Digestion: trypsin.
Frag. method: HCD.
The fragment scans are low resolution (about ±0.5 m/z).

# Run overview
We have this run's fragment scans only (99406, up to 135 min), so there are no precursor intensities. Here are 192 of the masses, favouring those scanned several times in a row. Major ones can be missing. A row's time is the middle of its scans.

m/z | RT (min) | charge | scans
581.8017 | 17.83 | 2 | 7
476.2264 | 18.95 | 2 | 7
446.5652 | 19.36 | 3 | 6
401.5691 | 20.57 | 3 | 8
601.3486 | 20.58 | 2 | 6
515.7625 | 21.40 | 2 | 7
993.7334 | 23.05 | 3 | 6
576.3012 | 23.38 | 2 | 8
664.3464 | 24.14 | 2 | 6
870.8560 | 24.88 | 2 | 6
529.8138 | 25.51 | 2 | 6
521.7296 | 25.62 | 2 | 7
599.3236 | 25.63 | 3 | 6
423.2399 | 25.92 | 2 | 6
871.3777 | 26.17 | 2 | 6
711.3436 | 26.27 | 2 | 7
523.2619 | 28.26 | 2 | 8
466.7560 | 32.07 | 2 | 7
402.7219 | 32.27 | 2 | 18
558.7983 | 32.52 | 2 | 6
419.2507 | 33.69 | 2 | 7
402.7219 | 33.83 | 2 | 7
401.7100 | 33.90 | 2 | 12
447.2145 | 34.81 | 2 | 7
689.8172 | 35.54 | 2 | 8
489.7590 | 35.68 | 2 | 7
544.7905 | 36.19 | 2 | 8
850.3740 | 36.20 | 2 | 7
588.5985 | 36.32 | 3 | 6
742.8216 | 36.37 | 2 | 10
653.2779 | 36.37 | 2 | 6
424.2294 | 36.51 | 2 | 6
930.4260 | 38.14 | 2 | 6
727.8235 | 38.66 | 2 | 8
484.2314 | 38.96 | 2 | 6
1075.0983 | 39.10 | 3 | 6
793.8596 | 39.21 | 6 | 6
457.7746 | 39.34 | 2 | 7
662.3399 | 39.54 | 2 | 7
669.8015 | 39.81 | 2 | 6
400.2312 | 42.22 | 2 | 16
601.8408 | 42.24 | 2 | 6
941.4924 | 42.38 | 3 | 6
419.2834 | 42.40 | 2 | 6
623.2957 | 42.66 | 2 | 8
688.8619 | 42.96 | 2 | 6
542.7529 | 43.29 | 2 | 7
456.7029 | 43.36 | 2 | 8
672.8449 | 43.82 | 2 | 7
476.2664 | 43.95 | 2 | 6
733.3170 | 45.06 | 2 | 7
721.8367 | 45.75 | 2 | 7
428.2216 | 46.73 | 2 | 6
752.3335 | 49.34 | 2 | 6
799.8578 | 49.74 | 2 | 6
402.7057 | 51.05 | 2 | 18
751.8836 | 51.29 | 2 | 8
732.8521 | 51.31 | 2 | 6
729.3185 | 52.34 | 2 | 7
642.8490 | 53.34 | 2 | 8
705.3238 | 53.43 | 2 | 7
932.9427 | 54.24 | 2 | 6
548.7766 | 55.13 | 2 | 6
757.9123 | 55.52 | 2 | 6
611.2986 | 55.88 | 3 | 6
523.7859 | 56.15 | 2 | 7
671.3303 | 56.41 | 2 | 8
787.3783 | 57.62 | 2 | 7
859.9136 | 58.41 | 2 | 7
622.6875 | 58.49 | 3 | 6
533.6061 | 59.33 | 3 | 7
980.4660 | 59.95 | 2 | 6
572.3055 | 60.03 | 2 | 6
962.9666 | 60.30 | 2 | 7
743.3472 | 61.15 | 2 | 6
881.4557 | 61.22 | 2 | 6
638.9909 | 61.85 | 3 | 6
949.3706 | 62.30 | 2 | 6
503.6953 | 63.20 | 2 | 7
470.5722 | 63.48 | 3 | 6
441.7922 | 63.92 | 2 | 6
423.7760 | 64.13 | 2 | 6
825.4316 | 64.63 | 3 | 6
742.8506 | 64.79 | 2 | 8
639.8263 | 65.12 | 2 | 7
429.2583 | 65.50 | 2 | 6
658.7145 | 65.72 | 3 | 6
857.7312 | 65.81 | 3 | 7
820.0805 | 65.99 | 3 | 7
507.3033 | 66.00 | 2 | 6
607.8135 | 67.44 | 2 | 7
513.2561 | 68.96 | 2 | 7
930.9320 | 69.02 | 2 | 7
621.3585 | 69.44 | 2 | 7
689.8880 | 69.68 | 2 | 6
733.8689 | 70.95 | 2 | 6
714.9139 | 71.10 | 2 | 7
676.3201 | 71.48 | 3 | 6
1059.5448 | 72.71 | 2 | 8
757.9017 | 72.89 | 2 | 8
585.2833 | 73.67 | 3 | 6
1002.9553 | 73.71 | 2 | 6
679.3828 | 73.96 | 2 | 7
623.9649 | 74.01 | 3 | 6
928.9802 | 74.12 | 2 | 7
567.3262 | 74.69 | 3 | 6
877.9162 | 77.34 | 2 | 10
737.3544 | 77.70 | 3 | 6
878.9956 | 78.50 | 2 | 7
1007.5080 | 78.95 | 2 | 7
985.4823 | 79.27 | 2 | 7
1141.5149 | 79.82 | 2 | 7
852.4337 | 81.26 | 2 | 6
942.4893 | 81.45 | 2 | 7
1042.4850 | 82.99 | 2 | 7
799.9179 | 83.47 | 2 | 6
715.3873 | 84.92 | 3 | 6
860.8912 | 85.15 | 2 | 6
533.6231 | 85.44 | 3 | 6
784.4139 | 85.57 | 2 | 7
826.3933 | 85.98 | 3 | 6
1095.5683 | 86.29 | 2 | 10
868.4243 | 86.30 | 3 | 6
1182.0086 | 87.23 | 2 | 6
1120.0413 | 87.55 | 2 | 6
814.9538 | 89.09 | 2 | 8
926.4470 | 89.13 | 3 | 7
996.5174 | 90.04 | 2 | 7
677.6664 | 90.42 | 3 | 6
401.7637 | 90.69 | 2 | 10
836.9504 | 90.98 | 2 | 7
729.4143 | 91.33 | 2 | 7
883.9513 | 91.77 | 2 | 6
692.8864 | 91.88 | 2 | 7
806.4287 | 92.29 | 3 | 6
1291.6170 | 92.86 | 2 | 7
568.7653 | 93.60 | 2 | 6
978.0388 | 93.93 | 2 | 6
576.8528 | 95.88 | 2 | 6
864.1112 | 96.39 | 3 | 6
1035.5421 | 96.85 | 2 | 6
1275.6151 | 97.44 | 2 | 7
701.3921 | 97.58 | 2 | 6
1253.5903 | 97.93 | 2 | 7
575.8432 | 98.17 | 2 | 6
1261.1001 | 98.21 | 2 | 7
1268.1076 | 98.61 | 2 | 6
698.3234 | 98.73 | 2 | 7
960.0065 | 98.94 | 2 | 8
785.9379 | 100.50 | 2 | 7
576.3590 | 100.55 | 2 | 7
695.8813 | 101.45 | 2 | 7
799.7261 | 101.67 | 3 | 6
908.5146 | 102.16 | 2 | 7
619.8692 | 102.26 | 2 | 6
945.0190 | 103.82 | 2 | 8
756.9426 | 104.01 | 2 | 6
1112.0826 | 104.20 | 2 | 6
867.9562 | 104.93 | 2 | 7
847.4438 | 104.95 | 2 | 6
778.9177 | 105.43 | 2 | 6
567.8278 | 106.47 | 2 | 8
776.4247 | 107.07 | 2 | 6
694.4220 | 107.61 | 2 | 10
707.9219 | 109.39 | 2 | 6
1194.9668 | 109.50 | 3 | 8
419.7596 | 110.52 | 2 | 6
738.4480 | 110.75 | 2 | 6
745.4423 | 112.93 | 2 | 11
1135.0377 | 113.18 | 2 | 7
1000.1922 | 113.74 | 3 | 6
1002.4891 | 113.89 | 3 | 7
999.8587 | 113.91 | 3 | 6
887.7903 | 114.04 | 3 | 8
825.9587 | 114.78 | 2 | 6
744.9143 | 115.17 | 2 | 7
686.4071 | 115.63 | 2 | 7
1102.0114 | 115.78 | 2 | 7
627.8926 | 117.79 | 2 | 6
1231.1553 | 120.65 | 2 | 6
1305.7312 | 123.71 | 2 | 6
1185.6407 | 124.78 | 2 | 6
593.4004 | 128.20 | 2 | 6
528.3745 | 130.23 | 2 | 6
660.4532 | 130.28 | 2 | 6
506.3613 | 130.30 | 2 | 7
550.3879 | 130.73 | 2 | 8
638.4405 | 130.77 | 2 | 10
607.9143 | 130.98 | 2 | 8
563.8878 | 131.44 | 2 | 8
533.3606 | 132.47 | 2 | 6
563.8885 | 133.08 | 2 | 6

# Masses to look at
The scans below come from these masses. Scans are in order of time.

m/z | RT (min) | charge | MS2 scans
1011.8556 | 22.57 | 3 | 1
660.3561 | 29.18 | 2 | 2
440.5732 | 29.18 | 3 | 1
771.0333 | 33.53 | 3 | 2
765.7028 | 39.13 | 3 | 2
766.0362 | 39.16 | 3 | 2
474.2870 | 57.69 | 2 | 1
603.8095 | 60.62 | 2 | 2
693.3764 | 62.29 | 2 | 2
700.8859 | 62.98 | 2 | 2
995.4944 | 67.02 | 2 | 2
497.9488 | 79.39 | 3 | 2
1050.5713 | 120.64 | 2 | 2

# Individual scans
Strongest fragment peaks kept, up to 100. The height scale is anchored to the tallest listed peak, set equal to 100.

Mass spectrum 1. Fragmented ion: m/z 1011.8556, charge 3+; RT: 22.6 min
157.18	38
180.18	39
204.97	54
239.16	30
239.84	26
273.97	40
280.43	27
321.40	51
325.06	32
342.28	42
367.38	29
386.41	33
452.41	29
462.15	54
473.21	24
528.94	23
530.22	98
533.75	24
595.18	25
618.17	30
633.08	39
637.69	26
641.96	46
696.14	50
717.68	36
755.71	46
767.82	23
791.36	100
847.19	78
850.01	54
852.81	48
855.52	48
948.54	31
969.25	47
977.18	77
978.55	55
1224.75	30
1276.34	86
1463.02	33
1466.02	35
Match: unassigned

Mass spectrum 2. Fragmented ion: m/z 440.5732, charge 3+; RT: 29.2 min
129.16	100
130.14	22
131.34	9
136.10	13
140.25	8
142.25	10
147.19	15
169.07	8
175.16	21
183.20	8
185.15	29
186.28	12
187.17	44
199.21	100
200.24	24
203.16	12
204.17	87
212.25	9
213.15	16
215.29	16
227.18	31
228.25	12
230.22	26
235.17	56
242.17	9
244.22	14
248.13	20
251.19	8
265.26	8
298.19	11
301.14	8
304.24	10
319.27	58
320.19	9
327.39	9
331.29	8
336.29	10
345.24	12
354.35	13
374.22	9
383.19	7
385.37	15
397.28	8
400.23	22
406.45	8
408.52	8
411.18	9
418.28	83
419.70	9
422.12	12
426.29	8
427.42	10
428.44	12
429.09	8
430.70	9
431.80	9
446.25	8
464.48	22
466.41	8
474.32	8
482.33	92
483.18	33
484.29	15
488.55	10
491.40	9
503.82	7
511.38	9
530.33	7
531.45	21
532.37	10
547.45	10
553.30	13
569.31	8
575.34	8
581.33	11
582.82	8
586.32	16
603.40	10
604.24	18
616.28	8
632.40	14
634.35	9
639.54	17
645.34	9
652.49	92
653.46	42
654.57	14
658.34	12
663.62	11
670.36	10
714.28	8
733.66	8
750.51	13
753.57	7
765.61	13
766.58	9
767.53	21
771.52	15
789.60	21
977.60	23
Match: ITKDETTIVDGK
Reliability: 0.99
Fragment ions:
- 129.16: y1-H2O
- 147.19: y1
- 187.17: a2 or y2-NH3
- 204.17: y2
- 215.29: b2
- 319.27: y3
- 418.28: y4
- 531.45: y5
- 532.37: y5 13C
- 553.30: y10^2
- 569.31: b5-H2O
- 632.40: y6
- 771.52: b7-H2O
- 789.60: b7
- 977.60: y9

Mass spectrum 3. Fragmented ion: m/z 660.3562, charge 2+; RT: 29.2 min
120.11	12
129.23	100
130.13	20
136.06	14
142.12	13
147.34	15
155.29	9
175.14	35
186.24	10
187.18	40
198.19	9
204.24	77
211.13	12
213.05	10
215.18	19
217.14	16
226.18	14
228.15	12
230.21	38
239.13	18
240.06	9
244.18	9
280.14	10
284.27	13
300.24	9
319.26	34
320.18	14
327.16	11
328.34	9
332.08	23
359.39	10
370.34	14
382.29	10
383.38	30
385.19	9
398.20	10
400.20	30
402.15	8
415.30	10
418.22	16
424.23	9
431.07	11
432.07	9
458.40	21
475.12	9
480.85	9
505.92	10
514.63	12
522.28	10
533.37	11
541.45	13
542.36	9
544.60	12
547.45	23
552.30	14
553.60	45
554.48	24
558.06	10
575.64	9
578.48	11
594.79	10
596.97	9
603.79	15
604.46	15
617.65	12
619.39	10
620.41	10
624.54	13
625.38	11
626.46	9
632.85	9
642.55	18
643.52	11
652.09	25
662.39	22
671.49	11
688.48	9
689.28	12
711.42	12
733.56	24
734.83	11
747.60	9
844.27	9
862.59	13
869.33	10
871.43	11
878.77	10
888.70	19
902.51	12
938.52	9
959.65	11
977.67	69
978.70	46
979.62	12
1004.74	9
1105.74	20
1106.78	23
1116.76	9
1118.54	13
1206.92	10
The same neutral mass as scan 2, at another charge and at about the same time. Shared peaks include scan 2's b2, y1, y2, y3, y4, y9 and y10^2.
Match: ITKDETTIVDGK
Reliability: 0.99
Fragment ions:
- 129.23: y1-H2O
- 147.34: y1
- 186.24: y2-H2O
- 187.18: a2
- 204.24: y2
- 215.18: b2
- 319.26: y3
- 418.22: y4
- 458.40: b4
- 553.60: y10^2
- 671.49: b6-NH3
- 688.48: b6
- 733.56: y7
- 862.59: y8
- 902.51: b8
- 977.67: y9
- 978.70: y9 13C
- 1105.74: y10
- 1116.76: b10

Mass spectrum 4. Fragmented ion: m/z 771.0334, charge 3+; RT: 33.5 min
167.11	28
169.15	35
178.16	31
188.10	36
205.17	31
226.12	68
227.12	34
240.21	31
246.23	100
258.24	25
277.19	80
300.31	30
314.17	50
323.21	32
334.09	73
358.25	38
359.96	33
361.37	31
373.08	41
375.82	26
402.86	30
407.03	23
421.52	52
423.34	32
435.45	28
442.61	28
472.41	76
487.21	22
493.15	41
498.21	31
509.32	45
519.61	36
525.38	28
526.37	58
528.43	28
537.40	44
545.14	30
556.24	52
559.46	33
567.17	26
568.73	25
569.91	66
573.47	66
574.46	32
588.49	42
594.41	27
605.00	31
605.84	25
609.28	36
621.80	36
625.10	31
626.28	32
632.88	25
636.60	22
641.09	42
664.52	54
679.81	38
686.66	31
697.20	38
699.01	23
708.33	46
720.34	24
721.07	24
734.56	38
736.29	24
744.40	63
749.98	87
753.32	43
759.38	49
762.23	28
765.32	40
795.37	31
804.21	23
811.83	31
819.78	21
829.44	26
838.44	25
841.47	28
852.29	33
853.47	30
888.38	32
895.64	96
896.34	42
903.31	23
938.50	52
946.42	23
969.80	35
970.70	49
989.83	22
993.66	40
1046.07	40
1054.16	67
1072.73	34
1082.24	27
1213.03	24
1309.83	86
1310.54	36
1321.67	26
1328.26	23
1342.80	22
Match: GM[Oxidation]ESTSPAPKPGDAPQSNAPEVK
Reliability: 0.99
Fragment ions:
- 205.17: b2
- 246.23: y2
- 334.09: b3
- 472.41: y4
- 525.38: y5-H2O
- 568.73: y17^3
- 609.28: b6
- 636.60: b13^2
- 720.34: b15^2
- 744.40: y7
- 765.32: precursor-H2O^3
- 852.29: y17^2
- 895.64: y18^2
- 946.42: y19^2
- 989.83: y20^2
- 1054.16: y21^2
- 1309.83: y13
- 1342.80: b14

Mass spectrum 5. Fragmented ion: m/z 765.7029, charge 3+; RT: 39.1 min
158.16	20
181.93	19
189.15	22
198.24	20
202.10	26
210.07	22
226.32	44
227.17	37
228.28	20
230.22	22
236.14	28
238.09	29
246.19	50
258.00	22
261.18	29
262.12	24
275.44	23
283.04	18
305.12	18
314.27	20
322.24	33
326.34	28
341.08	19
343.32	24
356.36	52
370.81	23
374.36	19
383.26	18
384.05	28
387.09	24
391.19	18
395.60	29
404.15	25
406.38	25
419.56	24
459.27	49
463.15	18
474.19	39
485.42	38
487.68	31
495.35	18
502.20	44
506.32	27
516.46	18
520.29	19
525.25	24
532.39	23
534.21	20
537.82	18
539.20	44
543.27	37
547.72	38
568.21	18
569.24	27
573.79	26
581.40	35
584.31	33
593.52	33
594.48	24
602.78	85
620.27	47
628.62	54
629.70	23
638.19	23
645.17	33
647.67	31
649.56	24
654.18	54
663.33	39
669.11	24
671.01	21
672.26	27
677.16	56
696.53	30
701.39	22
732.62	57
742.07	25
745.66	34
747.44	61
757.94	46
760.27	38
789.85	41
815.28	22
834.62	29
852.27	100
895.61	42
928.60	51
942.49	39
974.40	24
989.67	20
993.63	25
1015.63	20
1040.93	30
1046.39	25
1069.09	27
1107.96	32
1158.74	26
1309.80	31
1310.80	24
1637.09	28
Compared with scan 4, this peptide measures about 15.99 Da lighter. Shared peaks include that scan's y2, y13, y17^2, y18^2 and y20^2. Moved by the same mass, divided by the ion's charge: that scan's b2 to 189.15, b13^2 to 628.62.
Match: GMESTSPAPKPGDAPQSNAPEVK
Reliability: 0.90
Fragment ions:
- 189.15: b2
- 246.19: y2
- 387.09: b4-H2O
- 485.42: y9^2
- 506.32: b5
- 525.25: y5-H2O
- 543.27: y5
- 628.62: b13^2
- 672.26: b7-H2O
- 852.27: y17^2
- 895.61: y18^2
- 989.67: y20^2
- 1309.80: y13
- 1310.80: y13 13C

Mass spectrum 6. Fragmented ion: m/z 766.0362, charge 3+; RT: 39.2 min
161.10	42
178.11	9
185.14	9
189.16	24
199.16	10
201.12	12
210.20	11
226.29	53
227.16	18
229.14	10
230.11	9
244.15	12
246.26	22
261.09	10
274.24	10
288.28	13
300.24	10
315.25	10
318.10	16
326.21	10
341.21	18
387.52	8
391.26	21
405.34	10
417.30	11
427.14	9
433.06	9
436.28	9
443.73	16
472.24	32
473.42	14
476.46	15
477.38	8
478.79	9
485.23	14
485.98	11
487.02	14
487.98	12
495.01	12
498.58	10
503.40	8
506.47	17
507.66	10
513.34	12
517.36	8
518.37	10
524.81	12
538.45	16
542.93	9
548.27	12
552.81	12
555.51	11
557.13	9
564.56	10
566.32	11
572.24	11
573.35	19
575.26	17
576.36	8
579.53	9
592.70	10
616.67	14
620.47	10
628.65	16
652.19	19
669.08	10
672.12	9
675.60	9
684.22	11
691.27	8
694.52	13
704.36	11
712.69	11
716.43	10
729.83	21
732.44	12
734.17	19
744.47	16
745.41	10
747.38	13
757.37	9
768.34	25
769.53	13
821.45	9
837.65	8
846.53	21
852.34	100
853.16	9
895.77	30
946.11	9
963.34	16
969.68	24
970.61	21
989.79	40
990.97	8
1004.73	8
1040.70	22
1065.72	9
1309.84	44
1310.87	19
Match: GMESTSPAPKPGDAPQSNAPEVK via the M+1 peak
Reliability: 0.99
Fragment ions:
- 161.10: a2
- 189.16: b2
- 246.26: y2
- 300.24: b3-H2O
- 318.10: b3
- 405.34: b4
- 472.24: y4
- 628.65: b13^2
- 712.69: b15^2
- 744.47: y7
- 852.34: y17^2
- 895.77: y18^2
- 946.11: y19^2
- 969.68: y9
- 989.79: y20^2
- 1040.70: y10
- 1309.84: y13
- 1310.87: y13 13C

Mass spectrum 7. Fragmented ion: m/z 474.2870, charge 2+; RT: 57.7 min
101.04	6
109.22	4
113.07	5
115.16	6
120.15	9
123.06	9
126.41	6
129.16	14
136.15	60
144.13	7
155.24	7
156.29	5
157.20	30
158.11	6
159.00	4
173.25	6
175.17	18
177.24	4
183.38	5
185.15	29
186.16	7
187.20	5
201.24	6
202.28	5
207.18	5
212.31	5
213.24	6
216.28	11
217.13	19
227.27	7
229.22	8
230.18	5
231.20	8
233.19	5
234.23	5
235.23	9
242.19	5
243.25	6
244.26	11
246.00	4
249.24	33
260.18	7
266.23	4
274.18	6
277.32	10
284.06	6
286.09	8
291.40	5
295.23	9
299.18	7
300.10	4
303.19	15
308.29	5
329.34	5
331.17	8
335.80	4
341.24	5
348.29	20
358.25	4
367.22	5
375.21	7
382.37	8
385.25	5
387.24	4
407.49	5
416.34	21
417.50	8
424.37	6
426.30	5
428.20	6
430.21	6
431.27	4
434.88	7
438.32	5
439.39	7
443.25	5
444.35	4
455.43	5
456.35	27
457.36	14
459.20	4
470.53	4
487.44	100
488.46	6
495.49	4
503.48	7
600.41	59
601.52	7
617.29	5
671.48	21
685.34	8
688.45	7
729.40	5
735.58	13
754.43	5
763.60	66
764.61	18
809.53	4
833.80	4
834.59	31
Match: LAYIALQR
Reliability: 0.99
Fragment ions:
- 136.15: immonium Y
- 157.20: a2 or y1-H2O
- 175.17: y1
- 185.15: b2
- 244.26: y4^2
- 303.19: y2
- 348.29: b3
- 416.34: y3
- 417.50: y3 13C
- 487.44: y4
- 488.46: y4 13C
- 600.41: y5
- 601.52: y5 13C
- 763.60: y6
- 764.61: y6 13C
- 834.59: y7

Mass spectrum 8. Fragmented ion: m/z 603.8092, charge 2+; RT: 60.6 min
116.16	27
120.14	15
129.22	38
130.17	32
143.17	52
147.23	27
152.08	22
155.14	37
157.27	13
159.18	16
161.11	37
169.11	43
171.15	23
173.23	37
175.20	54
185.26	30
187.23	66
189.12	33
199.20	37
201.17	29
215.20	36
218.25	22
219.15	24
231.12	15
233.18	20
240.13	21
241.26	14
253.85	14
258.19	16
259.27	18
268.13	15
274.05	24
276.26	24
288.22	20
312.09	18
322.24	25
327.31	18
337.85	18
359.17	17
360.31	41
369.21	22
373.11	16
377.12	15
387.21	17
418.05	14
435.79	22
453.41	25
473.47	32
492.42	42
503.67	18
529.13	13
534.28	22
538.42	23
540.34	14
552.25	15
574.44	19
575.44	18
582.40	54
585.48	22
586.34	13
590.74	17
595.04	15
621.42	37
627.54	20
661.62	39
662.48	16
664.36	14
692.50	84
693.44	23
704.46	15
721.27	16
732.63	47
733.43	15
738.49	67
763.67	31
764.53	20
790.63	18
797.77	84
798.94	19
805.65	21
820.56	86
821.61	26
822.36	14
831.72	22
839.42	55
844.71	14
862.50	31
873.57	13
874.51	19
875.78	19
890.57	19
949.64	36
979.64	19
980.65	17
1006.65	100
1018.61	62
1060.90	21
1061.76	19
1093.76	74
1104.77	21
Match: LSGEQAEGFLR
Reliability: 0.99
Fragment ions:
- 120.14: immonium F
- 157.27: y1-H2O
- 173.23: a2
- 175.20: y1
- 201.17: b2
- 258.19: b3
- 288.22: y2
- 369.21: b4-H2O
- 387.21: b4
- 492.42: y4
- 595.04: precursor-H2O^2
- 621.42: y5
- 692.50: y6
- 693.44: y6 13C
- 820.56: y7
- 821.61: y7 13C
- 949.64: y8
- 1006.65: y9
- 1093.76: y10

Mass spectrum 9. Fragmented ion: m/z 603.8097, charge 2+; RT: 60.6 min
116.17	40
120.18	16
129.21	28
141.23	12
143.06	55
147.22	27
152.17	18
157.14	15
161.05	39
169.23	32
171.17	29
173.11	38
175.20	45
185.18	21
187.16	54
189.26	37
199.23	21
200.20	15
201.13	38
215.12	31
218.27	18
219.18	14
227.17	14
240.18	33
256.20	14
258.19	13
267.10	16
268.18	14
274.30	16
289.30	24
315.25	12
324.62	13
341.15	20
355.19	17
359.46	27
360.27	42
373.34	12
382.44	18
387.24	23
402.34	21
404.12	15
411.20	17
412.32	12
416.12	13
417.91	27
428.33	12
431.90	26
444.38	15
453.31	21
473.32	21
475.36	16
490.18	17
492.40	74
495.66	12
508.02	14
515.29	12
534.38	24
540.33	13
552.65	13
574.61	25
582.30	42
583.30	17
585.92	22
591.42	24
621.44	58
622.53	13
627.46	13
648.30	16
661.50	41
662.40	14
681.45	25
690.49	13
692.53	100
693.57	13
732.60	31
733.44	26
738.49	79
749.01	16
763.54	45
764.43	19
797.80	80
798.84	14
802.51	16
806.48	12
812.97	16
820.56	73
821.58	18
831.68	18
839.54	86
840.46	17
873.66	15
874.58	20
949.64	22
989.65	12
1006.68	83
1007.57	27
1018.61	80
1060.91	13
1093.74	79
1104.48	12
Same precursor as scan 8 and at about the same time. The peaks in common include that scan's y1, y4, y5, y6, y7, y8, y9 and y10.
Match: LSGEQAEGFLR
Reliability: 0.99
Fragment ions:
- 120.18: immonium F
- 173.11: a2
- 175.20: y1
- 201.13: b2
- 240.18: b3-H2O
- 258.19: b3
- 387.24: b4
- 475.36: y4-NH3 or y8^2
- 492.40: y4
- 515.29: b5
- 621.44: y5
- 622.53: y5 13C
- 692.53: y6
- 693.57: y6 13C
- 802.51: y7-H2O
- 820.56: y7
- 821.58: y7 13C
- 949.64: y8
- 1006.68: y9
- 1007.57: y9 13C
- 1093.74: y10

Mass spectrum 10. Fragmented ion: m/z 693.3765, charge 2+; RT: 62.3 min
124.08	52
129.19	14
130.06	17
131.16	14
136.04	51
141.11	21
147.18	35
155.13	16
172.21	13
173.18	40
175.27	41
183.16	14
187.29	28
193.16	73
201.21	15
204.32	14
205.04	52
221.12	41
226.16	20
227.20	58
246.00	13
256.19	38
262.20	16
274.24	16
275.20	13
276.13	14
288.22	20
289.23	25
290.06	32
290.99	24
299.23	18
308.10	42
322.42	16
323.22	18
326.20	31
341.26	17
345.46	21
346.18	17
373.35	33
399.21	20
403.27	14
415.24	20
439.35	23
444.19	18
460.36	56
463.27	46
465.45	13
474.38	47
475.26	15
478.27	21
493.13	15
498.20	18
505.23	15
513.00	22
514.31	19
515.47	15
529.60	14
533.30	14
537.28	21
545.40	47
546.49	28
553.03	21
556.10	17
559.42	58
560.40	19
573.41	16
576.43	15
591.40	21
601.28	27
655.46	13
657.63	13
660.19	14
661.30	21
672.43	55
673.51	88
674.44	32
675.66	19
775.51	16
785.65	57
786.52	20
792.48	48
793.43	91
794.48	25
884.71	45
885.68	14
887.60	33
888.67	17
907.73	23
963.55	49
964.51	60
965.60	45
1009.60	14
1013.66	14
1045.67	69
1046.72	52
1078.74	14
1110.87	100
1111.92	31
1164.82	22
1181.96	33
Match: GM[Oxidation]APEVLIVSPTR
Reliability: 0.99
Fragment ions:
- 175.27: y1
- 276.13: b3 or y2
- 373.35: y3
- 460.36: y4
- 474.38: a5
- 556.10: y10^2
- 559.42: y5
- 560.40: y5 13C
- 573.41: a6
- 672.43: y6
- 785.65: y7
- 786.52: y7 13C
- 884.71: y8
- 885.68: y8 13C
- 1013.66: b10 or y9
- 1110.87: y10
- 1111.92: y10 13C
- 1164.82: y11-NH3
- 1181.96: y11

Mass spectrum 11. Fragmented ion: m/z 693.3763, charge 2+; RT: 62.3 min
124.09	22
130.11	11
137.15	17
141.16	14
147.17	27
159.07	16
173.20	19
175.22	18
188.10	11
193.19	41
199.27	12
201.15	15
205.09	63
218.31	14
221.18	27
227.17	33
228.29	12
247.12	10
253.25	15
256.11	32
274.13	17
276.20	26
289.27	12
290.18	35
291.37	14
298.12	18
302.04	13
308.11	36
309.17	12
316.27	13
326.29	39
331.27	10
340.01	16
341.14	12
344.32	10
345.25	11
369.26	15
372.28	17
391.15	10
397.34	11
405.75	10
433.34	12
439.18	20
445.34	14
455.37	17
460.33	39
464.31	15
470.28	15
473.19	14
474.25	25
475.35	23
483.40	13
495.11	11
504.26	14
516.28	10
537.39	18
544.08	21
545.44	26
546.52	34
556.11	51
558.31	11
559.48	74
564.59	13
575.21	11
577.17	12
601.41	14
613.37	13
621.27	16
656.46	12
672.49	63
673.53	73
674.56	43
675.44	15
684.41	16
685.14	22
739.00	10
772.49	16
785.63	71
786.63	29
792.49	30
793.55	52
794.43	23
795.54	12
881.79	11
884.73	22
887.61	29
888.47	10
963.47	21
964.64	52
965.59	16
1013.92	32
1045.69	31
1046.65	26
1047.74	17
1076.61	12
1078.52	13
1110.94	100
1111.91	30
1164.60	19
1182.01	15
The same precursor as scan 10 and at about the same time. Shared peaks include that scan's y4, y5, y6, y7, y8, y10, y10^2 and y11.
Match: GM[Oxidation]APEVLIVSPTR
Reliability: 0.99
Fragment ions:
- 175.22: y1
- 205.09: b2
- 276.20: b3 or y2
- 345.25: a4
- 460.33: y4
- 556.11: y10^2
- 559.48: y5
- 601.41: b6
- 672.49: y6
- 684.41: precursor-H2O^2
- 785.63: y7
- 786.63: y7 13C
- 884.73: y8
- 1013.92: y9
- 1110.94: y10
- 1111.91: y10 13C
- 1182.01: y11

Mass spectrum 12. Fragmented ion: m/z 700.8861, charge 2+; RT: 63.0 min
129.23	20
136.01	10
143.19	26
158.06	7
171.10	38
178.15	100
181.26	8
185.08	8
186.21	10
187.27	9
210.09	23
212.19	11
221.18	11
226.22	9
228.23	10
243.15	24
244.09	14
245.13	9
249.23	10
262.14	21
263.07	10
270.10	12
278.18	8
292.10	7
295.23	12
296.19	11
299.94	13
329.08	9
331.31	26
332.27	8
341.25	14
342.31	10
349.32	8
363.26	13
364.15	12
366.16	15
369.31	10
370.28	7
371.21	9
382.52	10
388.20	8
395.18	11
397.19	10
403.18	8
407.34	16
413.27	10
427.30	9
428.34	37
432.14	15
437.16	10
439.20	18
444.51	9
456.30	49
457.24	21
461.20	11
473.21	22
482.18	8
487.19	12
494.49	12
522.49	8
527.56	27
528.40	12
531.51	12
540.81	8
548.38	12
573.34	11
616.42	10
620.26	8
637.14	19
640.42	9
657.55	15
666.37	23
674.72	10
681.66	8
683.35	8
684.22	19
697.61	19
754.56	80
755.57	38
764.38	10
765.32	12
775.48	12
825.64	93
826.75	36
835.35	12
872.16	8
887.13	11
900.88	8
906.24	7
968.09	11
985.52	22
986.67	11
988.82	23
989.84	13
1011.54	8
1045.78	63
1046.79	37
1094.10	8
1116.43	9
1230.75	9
Match: AVGQGYAGGLAPLAR
Reliability: 0.99
Fragment ions:
- 143.19: a2
- 158.06: y1-NH3
- 171.10: b2
- 228.23: b3
- 413.27: b5
- 456.30: y4
- 457.24: y4 13C
- 527.56: y5
- 528.40: y5 13C
- 548.38: a6
- 640.42: y6
- 697.61: y7
- 754.56: y8
- 755.57: y8 13C
- 825.64: y9
- 826.75: y9 13C
- 988.82: y10
- 989.84: y10 13C
- 1045.78: y11
- 1046.79: y11 13C
- 1230.75: y13

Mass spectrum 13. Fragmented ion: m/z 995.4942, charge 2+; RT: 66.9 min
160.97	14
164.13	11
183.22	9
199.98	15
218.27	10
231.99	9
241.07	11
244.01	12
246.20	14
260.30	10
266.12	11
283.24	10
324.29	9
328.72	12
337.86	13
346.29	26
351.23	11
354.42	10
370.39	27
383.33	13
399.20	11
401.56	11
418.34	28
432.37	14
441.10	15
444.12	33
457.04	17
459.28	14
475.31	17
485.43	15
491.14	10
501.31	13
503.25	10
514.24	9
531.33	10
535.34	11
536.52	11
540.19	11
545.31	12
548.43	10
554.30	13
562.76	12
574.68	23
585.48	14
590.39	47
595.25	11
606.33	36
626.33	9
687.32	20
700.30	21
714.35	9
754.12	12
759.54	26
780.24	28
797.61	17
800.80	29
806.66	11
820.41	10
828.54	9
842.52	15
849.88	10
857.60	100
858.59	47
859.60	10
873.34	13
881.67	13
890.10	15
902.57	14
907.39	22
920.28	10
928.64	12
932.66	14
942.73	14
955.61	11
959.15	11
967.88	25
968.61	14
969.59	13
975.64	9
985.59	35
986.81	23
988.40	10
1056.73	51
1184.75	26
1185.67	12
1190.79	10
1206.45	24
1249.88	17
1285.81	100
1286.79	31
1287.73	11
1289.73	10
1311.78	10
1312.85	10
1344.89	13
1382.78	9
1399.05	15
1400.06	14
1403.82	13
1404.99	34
Match: VEDM[Oxidation]TLTQAQGPLGDSALK
Reliability: 0.99
Fragment ions:
- 260.30: y2
- 418.34: y4
- 590.39: y6
- 687.32: b6-H2O
- 857.60: y9
- 858.59: y9 13C
- 881.67: y17^2
- 968.61: y10-NH3
- 985.59: y10
- 1056.73: y11
- 1184.75: y12
- 1185.67: y12 13C
- 1285.81: y13
- 1286.79: y13 13C
- 1382.78: b13-H2O

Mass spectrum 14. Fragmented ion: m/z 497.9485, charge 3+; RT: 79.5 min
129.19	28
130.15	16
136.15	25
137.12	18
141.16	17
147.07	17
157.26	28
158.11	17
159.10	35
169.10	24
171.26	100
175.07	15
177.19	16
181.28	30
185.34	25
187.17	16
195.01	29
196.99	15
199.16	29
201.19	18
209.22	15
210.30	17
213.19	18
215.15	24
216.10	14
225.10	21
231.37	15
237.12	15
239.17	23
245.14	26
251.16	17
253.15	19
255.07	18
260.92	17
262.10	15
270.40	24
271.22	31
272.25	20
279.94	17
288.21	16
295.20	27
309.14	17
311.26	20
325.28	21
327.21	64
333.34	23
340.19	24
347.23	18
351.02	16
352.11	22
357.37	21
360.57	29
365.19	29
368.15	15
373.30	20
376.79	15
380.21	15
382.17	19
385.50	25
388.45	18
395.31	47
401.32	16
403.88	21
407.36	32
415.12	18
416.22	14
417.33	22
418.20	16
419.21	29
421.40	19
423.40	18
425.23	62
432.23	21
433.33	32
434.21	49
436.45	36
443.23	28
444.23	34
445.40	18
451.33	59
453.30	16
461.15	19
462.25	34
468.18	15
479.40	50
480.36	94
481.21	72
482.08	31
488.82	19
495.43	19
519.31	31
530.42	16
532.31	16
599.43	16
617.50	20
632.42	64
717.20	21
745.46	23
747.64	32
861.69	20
Match: QVHAPTLLLWGEK
Reliability: 0.55
Fragment ions:
- 159.10: immonium W
- 333.34: y3
- 373.30: y6^2
- 436.45: b4
- 480.36: y8^2
- 519.31: y4
- 632.42: y5
- 745.46: y6
- 747.64: b7

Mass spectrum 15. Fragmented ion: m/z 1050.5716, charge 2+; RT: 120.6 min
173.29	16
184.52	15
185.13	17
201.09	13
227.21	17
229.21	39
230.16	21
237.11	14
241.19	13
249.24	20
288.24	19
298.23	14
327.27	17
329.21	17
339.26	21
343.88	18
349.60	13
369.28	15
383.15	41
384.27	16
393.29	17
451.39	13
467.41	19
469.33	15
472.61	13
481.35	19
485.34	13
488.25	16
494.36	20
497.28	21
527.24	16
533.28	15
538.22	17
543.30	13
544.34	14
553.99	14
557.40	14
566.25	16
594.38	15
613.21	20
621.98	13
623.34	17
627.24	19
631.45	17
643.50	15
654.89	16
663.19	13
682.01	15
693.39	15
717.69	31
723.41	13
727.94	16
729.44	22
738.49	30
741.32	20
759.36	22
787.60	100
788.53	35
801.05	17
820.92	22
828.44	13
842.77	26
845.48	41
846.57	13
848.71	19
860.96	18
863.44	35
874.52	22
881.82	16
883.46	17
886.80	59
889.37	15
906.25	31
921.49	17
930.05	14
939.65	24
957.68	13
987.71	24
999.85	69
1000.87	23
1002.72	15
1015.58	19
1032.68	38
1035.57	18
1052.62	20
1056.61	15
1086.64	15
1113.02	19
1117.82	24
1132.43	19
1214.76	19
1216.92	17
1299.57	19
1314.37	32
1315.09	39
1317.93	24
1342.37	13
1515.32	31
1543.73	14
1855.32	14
Match: VQDGGESLDSLIVPAFALIR
Reliability: 0.90
Fragment ions:
- 288.24: y2
- 472.61: y4
- 787.60: y7
- 788.53: y7 13C
- 883.46: b9-H2O
- 886.80: y8
- 999.85: y9
- 1000.87: y9 13C
- 1113.02: y10
- 1214.76: b12
- 1315.09: y12
- 1515.32: y14

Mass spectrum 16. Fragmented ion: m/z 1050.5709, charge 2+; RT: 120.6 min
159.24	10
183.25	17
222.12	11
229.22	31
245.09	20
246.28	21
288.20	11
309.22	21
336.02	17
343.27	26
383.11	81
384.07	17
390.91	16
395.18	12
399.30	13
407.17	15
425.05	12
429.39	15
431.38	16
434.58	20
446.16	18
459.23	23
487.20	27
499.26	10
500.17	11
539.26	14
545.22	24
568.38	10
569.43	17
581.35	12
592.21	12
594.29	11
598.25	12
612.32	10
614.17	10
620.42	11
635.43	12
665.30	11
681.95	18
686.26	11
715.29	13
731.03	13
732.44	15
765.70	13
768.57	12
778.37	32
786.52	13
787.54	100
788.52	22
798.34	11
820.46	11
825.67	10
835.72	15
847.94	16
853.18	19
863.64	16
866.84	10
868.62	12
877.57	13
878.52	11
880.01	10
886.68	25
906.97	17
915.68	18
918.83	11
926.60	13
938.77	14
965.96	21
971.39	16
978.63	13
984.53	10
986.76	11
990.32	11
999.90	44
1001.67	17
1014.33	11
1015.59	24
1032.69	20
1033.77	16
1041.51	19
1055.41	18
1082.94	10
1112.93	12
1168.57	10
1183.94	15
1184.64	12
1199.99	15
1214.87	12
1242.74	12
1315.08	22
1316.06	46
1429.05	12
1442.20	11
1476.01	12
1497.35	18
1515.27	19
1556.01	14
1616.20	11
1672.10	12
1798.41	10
The same precursor as scan 15 and at about the same time. Recurring here: that scan's b12, y2, y7, y8, y9, y10 and y12.
Match: VQDGGESLDSLIVPAFALIR
Reliability: 0.90
Fragment ions:
- 288.20: y2
- 343.27: b3
- 429.39: a5
- 568.38: b6-H2O
- 569.43: b6-NH3
- 768.57: b8-H2O
- 786.52: b8
- 787.54: y7
- 788.52: y7 13C
- 868.62: y8-H2O
- 886.68: y8
- 999.90: y9
- 1112.93: y10
- 1199.99: y11
- 1214.87: b12
- 1315.08: y12

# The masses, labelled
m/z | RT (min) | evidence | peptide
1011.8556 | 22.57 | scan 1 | unknown
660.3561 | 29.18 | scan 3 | ITKDETTIVDGK
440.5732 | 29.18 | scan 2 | ITKDETTIVDGK
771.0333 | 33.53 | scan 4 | GM[Oxidation]ESTSPAPKPGDAPQSNAPEVK
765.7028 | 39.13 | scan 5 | GMESTSPAPKPGDAPQSNAPEVK
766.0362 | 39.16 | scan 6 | GMESTSPAPKPGDAPQSNAPEVK via the M+1 peak
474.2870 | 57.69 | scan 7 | LAYIALQR
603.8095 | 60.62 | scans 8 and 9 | LSGEQAEGFLR
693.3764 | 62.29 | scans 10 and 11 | GM[Oxidation]APEVLIVSPTR
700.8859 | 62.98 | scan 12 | AVGQGYAGGLAPLAR
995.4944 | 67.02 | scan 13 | VEDM[Oxidation]TLTQAQGPLGDSALK
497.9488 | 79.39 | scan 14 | QVHAPTLLLWGEK (uncertain)
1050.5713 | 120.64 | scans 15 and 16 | VQDGGESLDSLIVPAFALIR